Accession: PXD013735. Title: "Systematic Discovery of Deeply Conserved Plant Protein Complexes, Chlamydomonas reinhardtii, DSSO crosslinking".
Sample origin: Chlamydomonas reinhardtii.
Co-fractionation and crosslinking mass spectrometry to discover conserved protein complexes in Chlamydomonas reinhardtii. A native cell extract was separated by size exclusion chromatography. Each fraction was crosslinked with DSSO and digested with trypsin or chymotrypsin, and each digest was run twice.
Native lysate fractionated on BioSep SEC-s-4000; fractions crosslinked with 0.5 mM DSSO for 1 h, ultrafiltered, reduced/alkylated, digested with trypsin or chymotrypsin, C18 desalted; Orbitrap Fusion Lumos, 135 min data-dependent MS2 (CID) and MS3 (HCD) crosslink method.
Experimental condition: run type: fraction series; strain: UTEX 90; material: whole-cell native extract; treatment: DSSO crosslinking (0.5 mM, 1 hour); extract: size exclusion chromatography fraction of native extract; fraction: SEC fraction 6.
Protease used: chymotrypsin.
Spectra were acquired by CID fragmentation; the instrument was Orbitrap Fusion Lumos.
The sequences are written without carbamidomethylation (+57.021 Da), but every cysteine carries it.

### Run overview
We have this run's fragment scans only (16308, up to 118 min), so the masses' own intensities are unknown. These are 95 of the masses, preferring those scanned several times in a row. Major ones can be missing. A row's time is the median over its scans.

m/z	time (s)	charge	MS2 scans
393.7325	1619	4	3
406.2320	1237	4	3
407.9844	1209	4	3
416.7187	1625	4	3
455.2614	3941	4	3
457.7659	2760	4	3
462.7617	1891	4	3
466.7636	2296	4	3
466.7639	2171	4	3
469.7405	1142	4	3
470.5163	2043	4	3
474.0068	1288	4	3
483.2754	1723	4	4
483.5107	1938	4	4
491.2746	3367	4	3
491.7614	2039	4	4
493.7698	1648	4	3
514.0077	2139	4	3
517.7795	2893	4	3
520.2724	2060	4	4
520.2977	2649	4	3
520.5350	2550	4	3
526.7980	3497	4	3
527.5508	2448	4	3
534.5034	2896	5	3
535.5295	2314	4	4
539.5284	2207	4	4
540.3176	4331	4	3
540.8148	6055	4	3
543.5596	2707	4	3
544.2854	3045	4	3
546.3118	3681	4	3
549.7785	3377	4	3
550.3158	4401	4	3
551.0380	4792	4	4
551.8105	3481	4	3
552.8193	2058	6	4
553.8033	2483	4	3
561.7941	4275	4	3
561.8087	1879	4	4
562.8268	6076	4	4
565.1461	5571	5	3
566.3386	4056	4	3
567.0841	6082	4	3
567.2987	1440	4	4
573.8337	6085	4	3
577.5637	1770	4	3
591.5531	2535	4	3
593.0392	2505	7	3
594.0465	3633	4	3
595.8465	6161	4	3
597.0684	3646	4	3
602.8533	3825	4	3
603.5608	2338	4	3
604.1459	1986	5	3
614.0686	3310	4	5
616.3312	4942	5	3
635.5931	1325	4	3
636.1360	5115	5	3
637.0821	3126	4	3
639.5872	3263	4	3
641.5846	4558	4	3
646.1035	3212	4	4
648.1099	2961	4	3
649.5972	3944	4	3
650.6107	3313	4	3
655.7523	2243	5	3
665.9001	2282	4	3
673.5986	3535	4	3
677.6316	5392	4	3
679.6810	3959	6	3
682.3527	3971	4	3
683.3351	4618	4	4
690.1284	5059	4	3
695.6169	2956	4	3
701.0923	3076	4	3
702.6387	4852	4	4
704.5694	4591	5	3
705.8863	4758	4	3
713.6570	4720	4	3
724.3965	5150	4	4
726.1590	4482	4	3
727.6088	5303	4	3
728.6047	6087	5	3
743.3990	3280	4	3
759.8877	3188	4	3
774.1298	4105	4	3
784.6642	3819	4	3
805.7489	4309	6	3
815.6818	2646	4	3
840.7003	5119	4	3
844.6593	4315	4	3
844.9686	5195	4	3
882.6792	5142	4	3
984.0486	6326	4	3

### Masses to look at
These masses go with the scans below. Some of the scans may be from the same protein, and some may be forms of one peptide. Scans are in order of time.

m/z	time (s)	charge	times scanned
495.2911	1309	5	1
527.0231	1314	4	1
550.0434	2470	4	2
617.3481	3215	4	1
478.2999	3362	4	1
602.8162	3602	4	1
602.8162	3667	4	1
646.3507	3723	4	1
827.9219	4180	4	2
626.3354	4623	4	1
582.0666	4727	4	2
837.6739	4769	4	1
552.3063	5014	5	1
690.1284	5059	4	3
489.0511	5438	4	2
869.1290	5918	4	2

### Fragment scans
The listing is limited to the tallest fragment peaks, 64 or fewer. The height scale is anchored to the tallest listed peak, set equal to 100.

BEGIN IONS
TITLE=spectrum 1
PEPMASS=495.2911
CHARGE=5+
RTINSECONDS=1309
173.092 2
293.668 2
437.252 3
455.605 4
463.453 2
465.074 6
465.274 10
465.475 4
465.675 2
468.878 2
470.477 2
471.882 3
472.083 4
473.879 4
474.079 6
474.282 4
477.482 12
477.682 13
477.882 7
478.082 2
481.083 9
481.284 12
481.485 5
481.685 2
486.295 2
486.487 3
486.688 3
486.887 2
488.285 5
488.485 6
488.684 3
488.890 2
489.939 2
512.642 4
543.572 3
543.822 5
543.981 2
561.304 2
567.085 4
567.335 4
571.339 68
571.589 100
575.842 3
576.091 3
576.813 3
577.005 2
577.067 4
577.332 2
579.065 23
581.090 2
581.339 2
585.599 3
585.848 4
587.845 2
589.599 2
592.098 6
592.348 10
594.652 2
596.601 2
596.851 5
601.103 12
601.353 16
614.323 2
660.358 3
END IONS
Likeliest peptide: unidentified

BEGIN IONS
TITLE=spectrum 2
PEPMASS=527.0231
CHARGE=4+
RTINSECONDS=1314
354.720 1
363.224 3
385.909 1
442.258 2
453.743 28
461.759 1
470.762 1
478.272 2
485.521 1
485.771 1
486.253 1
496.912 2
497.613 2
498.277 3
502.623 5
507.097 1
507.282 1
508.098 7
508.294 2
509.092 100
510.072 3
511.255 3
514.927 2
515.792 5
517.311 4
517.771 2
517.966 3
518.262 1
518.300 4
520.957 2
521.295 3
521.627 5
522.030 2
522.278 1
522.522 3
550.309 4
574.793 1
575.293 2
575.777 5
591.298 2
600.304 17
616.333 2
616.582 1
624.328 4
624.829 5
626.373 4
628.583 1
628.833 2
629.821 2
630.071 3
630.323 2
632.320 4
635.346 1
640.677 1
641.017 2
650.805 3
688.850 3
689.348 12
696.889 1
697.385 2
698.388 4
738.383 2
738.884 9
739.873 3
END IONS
Likeliest peptide: RKAAAETNLEDPTTRREF - 90%
Source protein: USP domain-containing protein (CHLRE_12g508250v5, A0A2K3D2Q9)
Ion assignments:
453.743: y7++
478.272: b9++
511.255: y8++
522.522: parent-H2O++++
575.777: y9++
591.298: b11-H2O++
600.304: b11++
632.320: y10++
689.348: y11++
739.873: y12++

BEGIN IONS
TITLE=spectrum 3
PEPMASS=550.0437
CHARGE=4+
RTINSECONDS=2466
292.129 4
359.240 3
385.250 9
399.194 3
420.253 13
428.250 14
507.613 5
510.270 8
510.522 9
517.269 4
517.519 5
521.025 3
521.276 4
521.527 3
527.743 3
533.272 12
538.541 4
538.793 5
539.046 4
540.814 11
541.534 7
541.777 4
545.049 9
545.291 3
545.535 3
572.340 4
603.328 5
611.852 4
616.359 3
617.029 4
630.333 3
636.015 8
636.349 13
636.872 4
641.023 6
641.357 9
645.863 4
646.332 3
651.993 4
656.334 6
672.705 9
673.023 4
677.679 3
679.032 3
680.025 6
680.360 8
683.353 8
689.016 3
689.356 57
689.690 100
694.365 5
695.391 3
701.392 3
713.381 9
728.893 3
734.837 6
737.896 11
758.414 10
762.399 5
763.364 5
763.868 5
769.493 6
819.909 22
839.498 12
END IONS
Likeliest peptide: YQKYVDEQSKQQIKDALL - 90%
Source protein: Small ribosomal subunit protein uS9c (CHLRE_13g573351v5, A8HSU7)
Ion assignments:
292.129: b2
399.194: b6++
428.250: internal IKDA
527.743: b8++
545.535: parent-H2O++++
572.340: y10++
636.015: y16+++
636.349: y16+++ isotope
689.356: b17+++
689.690: b17+++ isotope
763.364: b12++
763.868: b12++ isotope
819.909: b13++

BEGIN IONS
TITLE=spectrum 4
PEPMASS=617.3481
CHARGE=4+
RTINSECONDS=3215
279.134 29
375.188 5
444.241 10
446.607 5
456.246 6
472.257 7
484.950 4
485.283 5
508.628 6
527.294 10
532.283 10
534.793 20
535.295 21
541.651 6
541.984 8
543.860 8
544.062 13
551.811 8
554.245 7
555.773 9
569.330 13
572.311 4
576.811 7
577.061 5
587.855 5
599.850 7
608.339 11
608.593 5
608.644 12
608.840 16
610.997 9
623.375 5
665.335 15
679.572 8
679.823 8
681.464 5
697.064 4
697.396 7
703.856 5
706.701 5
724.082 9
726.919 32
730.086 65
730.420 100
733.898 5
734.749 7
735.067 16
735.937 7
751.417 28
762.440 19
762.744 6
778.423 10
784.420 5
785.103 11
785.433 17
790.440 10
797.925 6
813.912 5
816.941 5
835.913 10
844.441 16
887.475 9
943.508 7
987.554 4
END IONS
Likeliest peptide: ITSAKEVDVAN[Deamidated]GARKAIIIHVPY - 70%
Source protein: 40S ribosomal protein S7 (CHLRE_12g498900v5, A8JGI9), if the peptide is right
Ion assignments:
279.134: y2
446.607: y12+++
472.257: b9++
484.950: y13+++
485.283: y13+++ isotope
508.628: y14+++
541.651: y15+++
541.984: y15+++ isotope
697.064: b20+++
697.396: b20+++ isotope
726.919: y13++
730.086: b21+++
730.420: b21+++ isotope
751.417: y21+++
762.440: y14++
785.103: y22+++
785.433: y22+++ isotope
797.925: b16-H2O++
844.441: b8
943.508: b9

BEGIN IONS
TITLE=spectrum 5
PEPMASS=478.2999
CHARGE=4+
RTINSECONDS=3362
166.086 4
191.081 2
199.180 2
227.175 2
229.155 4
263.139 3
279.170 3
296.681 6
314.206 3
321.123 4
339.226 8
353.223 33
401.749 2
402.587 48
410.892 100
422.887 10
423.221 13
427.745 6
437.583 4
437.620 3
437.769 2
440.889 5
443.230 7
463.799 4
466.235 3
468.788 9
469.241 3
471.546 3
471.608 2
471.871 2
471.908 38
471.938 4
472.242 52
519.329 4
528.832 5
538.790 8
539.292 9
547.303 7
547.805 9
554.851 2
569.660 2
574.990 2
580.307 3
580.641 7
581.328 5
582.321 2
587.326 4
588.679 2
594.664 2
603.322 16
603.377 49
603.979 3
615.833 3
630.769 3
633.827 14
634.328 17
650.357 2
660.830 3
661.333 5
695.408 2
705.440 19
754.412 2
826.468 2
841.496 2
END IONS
Likeliest peptide: GIRPAPLPAAAAAVRPRLL - 60%
Source protein: Uncharacterized protein (CHLRE_09g410300v5, A0A2K3DFK4), if the peptide is right
Ion assignments:
227.175: y2-H2O
296.681: b6++
353.223: b7++
401.749: b8++
402.587: y12+++
519.329: y10++
554.851: y11++
603.377: y12++
705.440: b7

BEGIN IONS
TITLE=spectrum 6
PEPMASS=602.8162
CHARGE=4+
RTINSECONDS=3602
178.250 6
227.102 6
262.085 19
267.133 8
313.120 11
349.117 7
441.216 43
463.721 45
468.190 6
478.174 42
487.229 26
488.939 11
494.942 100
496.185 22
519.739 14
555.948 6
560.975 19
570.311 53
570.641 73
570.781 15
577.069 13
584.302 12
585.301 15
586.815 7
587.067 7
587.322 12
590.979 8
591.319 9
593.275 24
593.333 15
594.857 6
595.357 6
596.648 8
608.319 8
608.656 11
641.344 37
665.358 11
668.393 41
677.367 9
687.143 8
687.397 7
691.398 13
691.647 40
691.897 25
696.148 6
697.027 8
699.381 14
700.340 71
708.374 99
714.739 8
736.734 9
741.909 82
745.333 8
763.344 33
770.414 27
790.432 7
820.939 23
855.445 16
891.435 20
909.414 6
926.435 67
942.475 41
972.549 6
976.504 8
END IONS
Likeliest peptide: LKDILRPPPTGFM[Oxidation]PENVAHPY - 90%
Source protein: Uncharacterized protein (CHLRE_09g402300v5, A8J1J8)
Ion assignments:
463.721: y8++
487.229: y4
494.942: b13+++
570.311: b15+++
570.641: b15+++ isotope
586.815: parent-CH4SO++++
587.067: parent-CH4SO++++ isotope
587.322: parent-CH4SO++++ 2nd isotope
594.857: b11++
595.357: b11++ isotope
608.319: b16+++
608.656: b16+++ isotope
641.344: b17+++
668.393: b12++
700.340: y6
741.909: b13++
790.432: b14++
909.414: y8-NH3
926.435: y8

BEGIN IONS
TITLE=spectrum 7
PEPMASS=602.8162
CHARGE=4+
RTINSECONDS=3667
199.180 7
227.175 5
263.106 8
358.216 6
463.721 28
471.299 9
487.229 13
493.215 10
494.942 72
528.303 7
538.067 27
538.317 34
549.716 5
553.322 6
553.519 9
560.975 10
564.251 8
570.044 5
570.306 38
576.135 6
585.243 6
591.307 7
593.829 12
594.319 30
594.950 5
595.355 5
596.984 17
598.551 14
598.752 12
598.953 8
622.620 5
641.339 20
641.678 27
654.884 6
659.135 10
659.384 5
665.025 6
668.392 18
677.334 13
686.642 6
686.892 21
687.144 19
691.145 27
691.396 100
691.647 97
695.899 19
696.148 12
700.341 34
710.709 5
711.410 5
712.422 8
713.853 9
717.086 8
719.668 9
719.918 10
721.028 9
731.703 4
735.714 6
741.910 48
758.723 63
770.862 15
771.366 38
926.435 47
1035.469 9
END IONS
The same precursor as scan 6. The peaks in common include that scan's b13++, b13+++, b15+++, b17+++, y4, y6, y8 and y8++.
Likeliest peptide: LKDILRPPPTGFM[Oxidation]PENVAHPY - 90%
Source protein: Uncharacterized protein (CHLRE_09g402300v5, A8J1J8)
Ion assignments:
463.721: y8++
487.229: y4
494.942: b13+++
570.306: b15+++
641.339: b17+++
641.678: b17+++ isotope
659.384: b12-H2O++
665.025: b18+++
668.392: b12++
700.341: y6
710.709: b19+++
741.910: b13++
926.435: y8

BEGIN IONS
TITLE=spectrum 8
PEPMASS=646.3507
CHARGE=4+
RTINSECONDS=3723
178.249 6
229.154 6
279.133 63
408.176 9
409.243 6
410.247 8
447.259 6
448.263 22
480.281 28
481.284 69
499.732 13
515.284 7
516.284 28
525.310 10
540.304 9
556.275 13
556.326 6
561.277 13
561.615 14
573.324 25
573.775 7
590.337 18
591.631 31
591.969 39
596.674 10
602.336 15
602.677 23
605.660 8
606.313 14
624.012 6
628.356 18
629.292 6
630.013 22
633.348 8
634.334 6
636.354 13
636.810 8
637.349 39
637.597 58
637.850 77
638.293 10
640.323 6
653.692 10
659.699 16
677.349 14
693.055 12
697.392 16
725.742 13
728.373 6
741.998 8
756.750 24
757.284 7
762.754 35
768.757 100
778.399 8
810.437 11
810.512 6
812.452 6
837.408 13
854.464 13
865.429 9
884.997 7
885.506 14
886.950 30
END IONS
Likeliest peptide: GKKSKLGFTVYPSPQVSTAVVEPY - 90%
Source protein: Tubulin alpha-2 chain (TUBA2, P09205) (or a close relative)
Ion assignments:
279.133: y2
408.176: y3
540.304: b15+++
573.324: b16+++
602.336: b17+++
606.313: y5
659.699: b19+++
677.349: y6
697.392: b13++
725.742: b21+++
768.757: b22+++
778.399: y7
865.429: y8

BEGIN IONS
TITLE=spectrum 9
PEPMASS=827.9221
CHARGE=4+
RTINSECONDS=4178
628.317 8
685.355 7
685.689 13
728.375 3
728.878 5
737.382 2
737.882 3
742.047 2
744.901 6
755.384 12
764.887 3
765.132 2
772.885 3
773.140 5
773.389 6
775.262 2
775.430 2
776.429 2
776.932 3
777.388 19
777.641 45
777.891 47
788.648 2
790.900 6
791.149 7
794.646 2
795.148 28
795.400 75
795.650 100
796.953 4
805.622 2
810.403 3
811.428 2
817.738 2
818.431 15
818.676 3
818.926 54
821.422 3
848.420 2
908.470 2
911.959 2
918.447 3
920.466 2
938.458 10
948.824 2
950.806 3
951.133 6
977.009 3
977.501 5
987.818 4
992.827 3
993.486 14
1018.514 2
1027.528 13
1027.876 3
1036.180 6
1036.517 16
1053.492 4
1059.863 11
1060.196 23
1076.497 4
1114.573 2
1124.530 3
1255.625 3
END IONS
Likeliest peptide: KRDASALEQAANGLTPESLTPNADGNEVQKAL - 70%
Source protein: Uncharacterized protein (CHLRE_13g562850v5, A8HR79), if the peptide is right
Ion assignments:
628.317: b12++
685.355: b20+++
685.689: b20+++ isotope
755.384: b15-NH3++
817.738: b24+++
911.959: b18-NH3++
920.466: b18++
950.806: b28+++
951.133: b28+++ isotope
977.009: b19++
993.486: b29+++
1018.514: b20-H2O++
1027.528: b20++
1036.180: b30+++
1036.517: b30+++ isotope
1059.863: b31+++
1060.196: b31+++ isotope
1255.625: b12

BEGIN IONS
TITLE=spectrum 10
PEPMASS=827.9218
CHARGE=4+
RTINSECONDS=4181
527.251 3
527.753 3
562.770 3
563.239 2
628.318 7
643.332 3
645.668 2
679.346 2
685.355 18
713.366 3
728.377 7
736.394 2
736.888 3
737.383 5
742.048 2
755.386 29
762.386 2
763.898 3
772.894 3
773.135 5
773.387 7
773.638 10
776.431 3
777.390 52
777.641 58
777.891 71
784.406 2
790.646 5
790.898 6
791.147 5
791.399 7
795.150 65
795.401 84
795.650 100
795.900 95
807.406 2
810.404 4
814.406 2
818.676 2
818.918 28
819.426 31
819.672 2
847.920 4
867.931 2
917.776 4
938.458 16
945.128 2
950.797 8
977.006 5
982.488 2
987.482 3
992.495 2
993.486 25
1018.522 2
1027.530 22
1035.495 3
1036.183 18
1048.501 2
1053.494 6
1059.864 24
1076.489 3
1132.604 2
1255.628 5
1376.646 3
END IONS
Likeliest peptide: KRDASALEQAANGLTPESLTPNADGNEVQKAL - 90%
Source protein: Uncharacterized protein (CHLRE_13g562850v5, A8HR79)
Ion assignments:
628.318: b12++
685.355: b20+++
713.366: b14++
755.386: b15-NH3++
763.898: b15++
795.900: y31++++
867.931: b17-H2O++
917.776: b27+++
950.797: b28+++
977.006: b19++
982.488: b9-NH3
993.486: b29+++
1018.522: b20-H2O++
1027.530: b20++
1036.183: b30+++
1059.864: b31+++
1255.628: b12

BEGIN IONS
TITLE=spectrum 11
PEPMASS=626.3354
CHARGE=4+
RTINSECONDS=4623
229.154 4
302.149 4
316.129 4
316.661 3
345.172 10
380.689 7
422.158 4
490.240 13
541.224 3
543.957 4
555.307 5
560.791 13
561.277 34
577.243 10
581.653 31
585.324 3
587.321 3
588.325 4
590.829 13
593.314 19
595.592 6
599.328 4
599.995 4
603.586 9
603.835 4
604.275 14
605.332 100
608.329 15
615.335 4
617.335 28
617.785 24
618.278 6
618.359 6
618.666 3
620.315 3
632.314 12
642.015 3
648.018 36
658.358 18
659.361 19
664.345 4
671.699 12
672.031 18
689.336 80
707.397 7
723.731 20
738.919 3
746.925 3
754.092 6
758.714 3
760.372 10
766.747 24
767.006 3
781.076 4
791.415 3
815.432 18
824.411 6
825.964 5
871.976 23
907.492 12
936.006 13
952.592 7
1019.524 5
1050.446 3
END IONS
Likeliest peptide: VIVRGTANM[Oxidation]KDVLTDLAGAAREW - 90%
Source protein: Fungal lipase-type domain-containing protein (CHLRE_09g390615v5, A0A2K3DE56)
Ion assignments:
316.129: y2-H2O
316.661: y5++
345.172: y6++
380.689: y7++
490.240: y3
543.957: b15+++
561.277: y4
581.653: b16+++
605.332: b17+++
632.314: y5
648.018: b19+++
671.699: b20+++
672.031: b20+++ isotope
689.336: y6
707.397: b13++
723.731: b21+++
760.372: y7
766.747: b22+++
815.432: b15++
871.976: b16++
907.492: b17++
936.006: b18++

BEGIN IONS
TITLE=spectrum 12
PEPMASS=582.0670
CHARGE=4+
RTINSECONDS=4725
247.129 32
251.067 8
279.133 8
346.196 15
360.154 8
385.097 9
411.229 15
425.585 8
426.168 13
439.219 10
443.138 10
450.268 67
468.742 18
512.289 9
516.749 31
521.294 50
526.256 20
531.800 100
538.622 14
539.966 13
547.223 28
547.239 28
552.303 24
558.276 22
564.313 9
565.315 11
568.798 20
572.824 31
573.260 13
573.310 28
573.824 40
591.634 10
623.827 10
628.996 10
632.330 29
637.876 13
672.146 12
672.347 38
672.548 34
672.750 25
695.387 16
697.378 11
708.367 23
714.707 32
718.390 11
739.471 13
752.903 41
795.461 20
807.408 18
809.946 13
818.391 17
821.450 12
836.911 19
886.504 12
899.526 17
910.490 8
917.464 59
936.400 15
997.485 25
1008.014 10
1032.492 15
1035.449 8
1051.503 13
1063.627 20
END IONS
Likeliest peptide: TAVHDAILDDLVYPTEIVGKR - 90%
Source protein: 40S ribosomal protein S7 (CHLRE_12g498900v5, A8JGI9)
Ion assignments:
411.229: b8++
425.585: y11+++
450.268: y8++
468.742: b9++
526.256: b10++
531.800: y9++
539.966: y14+++
572.824: y10-NH3++
632.330: b12++
637.876: y11++
695.387: y12++
708.367: b7
718.390: y19+++
752.903: y13++
821.450: b8
899.526: y8
1051.503: b10

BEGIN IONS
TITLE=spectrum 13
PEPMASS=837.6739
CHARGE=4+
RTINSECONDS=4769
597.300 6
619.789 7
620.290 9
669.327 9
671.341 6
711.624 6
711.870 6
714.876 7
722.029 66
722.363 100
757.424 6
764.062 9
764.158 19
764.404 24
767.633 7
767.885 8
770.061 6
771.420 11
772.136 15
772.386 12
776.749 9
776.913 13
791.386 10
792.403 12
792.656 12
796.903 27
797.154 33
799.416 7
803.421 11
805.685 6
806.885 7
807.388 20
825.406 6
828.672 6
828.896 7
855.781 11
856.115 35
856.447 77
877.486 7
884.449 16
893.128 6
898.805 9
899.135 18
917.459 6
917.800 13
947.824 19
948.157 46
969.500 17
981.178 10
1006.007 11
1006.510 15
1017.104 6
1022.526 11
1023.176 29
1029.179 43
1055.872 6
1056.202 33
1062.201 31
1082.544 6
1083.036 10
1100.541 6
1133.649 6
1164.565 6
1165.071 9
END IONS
Likeliest peptide: not identified

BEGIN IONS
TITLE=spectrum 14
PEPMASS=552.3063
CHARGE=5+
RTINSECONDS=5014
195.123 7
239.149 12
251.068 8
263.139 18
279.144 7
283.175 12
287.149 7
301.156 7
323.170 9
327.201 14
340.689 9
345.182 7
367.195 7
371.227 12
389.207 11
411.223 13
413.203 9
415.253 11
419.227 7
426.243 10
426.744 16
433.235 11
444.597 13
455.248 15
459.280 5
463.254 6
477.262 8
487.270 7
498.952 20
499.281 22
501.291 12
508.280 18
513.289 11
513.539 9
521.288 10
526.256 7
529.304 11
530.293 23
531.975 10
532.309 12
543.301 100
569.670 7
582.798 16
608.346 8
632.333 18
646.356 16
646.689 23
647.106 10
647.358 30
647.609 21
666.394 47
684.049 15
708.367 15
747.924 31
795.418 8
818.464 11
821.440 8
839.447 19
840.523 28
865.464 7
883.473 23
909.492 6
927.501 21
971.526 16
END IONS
Compared with scan 12, the neutral mass is about 432.26 Da heavier. Shared peaks include that scan's b7, b10++ and b12++. Shifted by that mass, divided by the ion's charge: that scan's y8++ to 666.394 (y11++ here), y9++ to 747.924 (y12++ here), y11+++ to 569.670 (y14+++ here), y14+++ to 684.049 (y17+++ here).
Likeliest peptide: TAVHDAILDDLVYPTEIVGKRIRY - 90%
Source protein: 40S ribosomal protein S7 (CHLRE_12g498900v5, A8JGI9)
Ion assignments:
444.597: y11+++
498.952: y12+++
526.256: b10++
531.975: y13+++
532.309: y13+++ isotope
569.670: y14+++
582.798: b11++
632.333: b12++
646.356: y16+++
646.689: y16+++ isotope
666.394: y11++
684.049: y17+++
708.367: b7
747.924: y12++

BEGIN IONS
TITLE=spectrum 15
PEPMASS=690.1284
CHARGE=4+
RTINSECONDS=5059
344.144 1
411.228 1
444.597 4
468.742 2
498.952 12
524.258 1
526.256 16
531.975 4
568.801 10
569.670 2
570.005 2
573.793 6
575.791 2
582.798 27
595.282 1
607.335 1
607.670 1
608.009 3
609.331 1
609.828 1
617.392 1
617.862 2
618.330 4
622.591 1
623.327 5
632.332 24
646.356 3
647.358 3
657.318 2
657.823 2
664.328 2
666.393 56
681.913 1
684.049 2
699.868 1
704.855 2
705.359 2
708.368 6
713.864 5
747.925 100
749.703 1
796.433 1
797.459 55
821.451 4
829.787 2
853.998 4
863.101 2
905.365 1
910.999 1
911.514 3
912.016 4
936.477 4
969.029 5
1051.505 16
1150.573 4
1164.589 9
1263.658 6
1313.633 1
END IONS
Same neutral mass as scan 14, in a different charge state. The peaks in common include that scan's y11++, y11+++, y12++, y12+++, y13+++, y14+++, y16+++ and y17+++.
Likeliest peptide: TAVHDAILDDLVYPTEIVGKRIRY - 90%
Source protein: 40S ribosomal protein S7 (CHLRE_12g498900v5, A8JGI9)
Ion assignments:
344.144: internal LDD
411.228: b8++
444.597: y11+++
468.742: b9++
498.952: y12+++
526.256: b10++
531.975: y13+++
569.670: y14+++
570.005: y14+++ isotope
573.793: b11-H2O++
582.798: b11++
595.282: b6
608.009: y15+++
617.862: y10++
623.327: b12-H2O++
632.332: b12++
646.356: y16+++
666.393: y11++
684.049: y17+++
704.855: b13-H2O++
705.359: b13-H2O++ isotope
708.368: b7
713.864: b13++
747.925: y12++
797.459: y13++
821.451: b8
853.998: y14++
911.514: y15++
912.016: y15++ isotope
936.477: b9
969.029: y16++
1051.505: b10
1164.589: b11
1263.658: b12

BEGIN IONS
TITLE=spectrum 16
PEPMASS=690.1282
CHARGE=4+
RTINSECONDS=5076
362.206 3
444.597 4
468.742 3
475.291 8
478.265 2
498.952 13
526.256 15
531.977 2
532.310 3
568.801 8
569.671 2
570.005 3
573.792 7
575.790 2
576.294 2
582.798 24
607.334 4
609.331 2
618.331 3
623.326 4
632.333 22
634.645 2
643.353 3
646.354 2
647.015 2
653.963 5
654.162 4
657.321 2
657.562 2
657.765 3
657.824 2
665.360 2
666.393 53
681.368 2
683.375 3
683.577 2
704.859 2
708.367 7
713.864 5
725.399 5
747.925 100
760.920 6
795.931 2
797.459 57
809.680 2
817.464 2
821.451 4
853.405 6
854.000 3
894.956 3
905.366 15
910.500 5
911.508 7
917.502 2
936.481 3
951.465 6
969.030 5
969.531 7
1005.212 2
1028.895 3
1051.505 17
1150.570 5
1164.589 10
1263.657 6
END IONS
The same precursor as scan 15 and at about the same time. Recurring here: that scan's y12+++, y13++, y13+++, y14++, y14+++, y15++, y16++ and y16+++.
Likeliest peptide: TAVHDAILDDLVYPTEIVGKRIRY - 90%
Source protein: 40S ribosomal protein S7 (CHLRE_12g498900v5, A8JGI9)
Ion assignments:
444.597: y11+++
468.742: b9++
498.952: y12+++
526.256: b10++
531.977: y13+++
532.310: y13+++ isotope
569.671: y14+++
570.005: y14+++ isotope
573.792: b11-H2O++
582.798: b11++
623.326: b12-H2O++
632.333: b12++
646.354: y16+++
666.393: y11++
704.859: b13-H2O++
708.367: b7
713.864: b13++
747.925: y12++
797.459: y13++
821.451: b8
854.000: y14++
911.508: y15++
936.481: b9
969.030: y16++
969.531: y16++ isotope
1051.505: b10
1164.589: b11
1263.657: b12

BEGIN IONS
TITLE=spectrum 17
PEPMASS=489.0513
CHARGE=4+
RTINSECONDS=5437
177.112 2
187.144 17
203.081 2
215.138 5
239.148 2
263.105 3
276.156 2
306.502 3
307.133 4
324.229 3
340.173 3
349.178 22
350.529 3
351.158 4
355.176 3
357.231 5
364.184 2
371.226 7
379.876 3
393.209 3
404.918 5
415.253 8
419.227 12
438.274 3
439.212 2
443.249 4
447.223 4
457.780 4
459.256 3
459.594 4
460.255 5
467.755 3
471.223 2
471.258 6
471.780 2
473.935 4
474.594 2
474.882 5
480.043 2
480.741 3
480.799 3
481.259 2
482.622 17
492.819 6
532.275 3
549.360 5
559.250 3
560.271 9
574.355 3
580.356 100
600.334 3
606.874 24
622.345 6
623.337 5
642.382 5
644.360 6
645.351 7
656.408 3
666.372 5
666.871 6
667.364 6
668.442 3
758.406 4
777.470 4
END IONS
Likeliest peptide: TIGKEIVDLALDRIRKL - 90%
Source protein: Tubulin alpha-2 chain (TUBA2, P09205) (or a close relative)
Ion assignments:
187.144: a2
215.138: b2
371.226: b7++
404.918: y10+++
492.819: y8++
549.360: y9++
580.356: y15+++
606.874: y10++
642.382: b6
656.408: y11++
777.470: y13++

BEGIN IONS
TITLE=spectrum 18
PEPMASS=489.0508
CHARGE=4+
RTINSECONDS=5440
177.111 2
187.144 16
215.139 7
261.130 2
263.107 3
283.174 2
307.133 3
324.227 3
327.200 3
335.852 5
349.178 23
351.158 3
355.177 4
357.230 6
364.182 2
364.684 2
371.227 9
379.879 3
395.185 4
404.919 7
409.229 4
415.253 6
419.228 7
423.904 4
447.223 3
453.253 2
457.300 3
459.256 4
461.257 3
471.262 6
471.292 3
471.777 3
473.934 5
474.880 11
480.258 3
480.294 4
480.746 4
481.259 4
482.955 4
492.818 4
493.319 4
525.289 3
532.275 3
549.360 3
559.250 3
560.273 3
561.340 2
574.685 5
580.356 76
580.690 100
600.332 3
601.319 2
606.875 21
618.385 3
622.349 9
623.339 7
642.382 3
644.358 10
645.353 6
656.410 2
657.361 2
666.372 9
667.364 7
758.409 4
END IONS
Same precursor as scan 17 and at about the same time. Recurring here: that scan's b6, b7++, y8++, y9++, y10++, y10+++, y11++ and y15+++.
Likeliest peptide: TIGKEIVDLALDRIRKL - 90%
Source protein: Tubulin alpha-2 chain (TUBA2, P09205) (or a close relative)
Ion assignments:
187.144: a2
215.139: b2
371.227: b7++
404.919: y10+++
457.300: y7++
492.818: y8++
549.360: y9++
580.356: y15+++
580.690: y15+++ isotope
606.875: y10++
642.382: b6
656.410: y11++

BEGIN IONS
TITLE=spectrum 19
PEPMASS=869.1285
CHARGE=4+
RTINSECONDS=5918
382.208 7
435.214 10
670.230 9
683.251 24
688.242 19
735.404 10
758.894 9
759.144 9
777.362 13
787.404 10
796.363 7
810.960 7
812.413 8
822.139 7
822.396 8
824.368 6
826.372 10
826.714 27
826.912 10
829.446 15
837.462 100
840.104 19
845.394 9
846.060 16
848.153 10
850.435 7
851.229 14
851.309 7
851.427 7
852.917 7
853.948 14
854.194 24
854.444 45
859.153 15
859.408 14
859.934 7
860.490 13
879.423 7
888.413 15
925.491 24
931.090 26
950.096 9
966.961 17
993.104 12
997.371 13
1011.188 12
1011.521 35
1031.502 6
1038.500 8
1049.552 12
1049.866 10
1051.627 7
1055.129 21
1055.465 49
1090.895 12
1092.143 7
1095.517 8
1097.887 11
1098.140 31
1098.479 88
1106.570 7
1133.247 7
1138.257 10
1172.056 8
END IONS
Likeliest peptide: SEAREDLAALEKDFEEVGAESAEGAGEGEGEEY - 90%
Source protein: Tubulin alpha-2 chain (TUBA2, P09205) (or a close relative)
Ion assignments:
683.251: y6
826.372: b23+++
845.394: b24+++
851.309: y8-H2O
852.917: b15++
931.090: b27+++
950.096: b28+++
966.961: b17++
993.104: b29+++
997.371: y10
1055.129: b31+++
1055.465: b31+++ isotope
1095.517: b20++
1098.140: b32+++
1098.479: b32+++ isotope

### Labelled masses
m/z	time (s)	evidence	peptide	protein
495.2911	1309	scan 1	not assigned	-
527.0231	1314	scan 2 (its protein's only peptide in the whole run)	RKAAAETNLEDPTTRREF	USP domain-containing protein (A0A2K3D2Q9) (rests on one peptide)
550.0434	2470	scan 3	YQKYVDEQSKQQIKDALL	Small ribosomal subunit protein uS9c (A8HSU7)
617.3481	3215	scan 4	ITSAKEVDVAN[Deamidated]GARKAIIIHVPY (uncertain)	40S ribosomal protein S7 (A8JGI9), if the peptide is right
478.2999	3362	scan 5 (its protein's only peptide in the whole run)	GIRPAPLPAAAAAVRPRLL (uncertain)	Uncharacterized protein (A0A2K3DFK4), if the peptide is right (rests on one peptide)
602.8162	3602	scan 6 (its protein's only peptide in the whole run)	LKDILRPPPTGFM[Oxidation]PENVAHPY	Uncharacterized protein (A8J1J8) (rests on one peptide)
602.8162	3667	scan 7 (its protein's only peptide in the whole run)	LKDILRPPPTGFM[Oxidation]PENVAHPY	Uncharacterized protein (A8J1J8) (rests on one peptide)
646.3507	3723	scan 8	GKKSKLGFTVYPSPQVSTAVVEPY	TUBA2 (or a close relative)
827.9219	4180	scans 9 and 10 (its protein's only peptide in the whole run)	KRDASALEQAANGLTPESLTPNADGNEVQKAL	Uncharacterized protein (A8HR79) (rests on one peptide)
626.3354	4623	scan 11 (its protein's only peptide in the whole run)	VIVRGTANM[Oxidation]KDVLTDLAGAAREW	Fungal lipase-type domain-containing protein (A0A2K3DE56) (rests on one peptide)
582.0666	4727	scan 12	TAVHDAILDDLVYPTEIVGKR	40S ribosomal protein S7 (A8JGI9)
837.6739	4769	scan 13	not assigned	-
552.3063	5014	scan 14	TAVHDAILDDLVYPTEIVGKRIRY	40S ribosomal protein S7 (A8JGI9)
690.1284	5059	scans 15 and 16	TAVHDAILDDLVYPTEIVGKRIRY	40S ribosomal protein S7 (A8JGI9)
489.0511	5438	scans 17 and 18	TIGKEIVDLALDRIRKL	TUBA2 (or a close relative)
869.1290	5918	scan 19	SEAREDLAALEKDFEEVGAESAEGAGEGEGEEY	TUBA2 (or a close relative)

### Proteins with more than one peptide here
- Scans 8, 17, 18 and 19: 3 peptides of Tubulin alpha-2 chain (TUBA2, P09205). These scans cover residues 109-125, 162-185 and 419-451 of its 451 residues. Each could also come from a close relative.
- Scans 12, 14, 15 and 16: 2 peptides of 40S ribosomal protein S7 (CHLRE_12g498900v5, A8JGI9). These scans cover residues 122-145 of its 194 residues. Scan 4 may belong here too.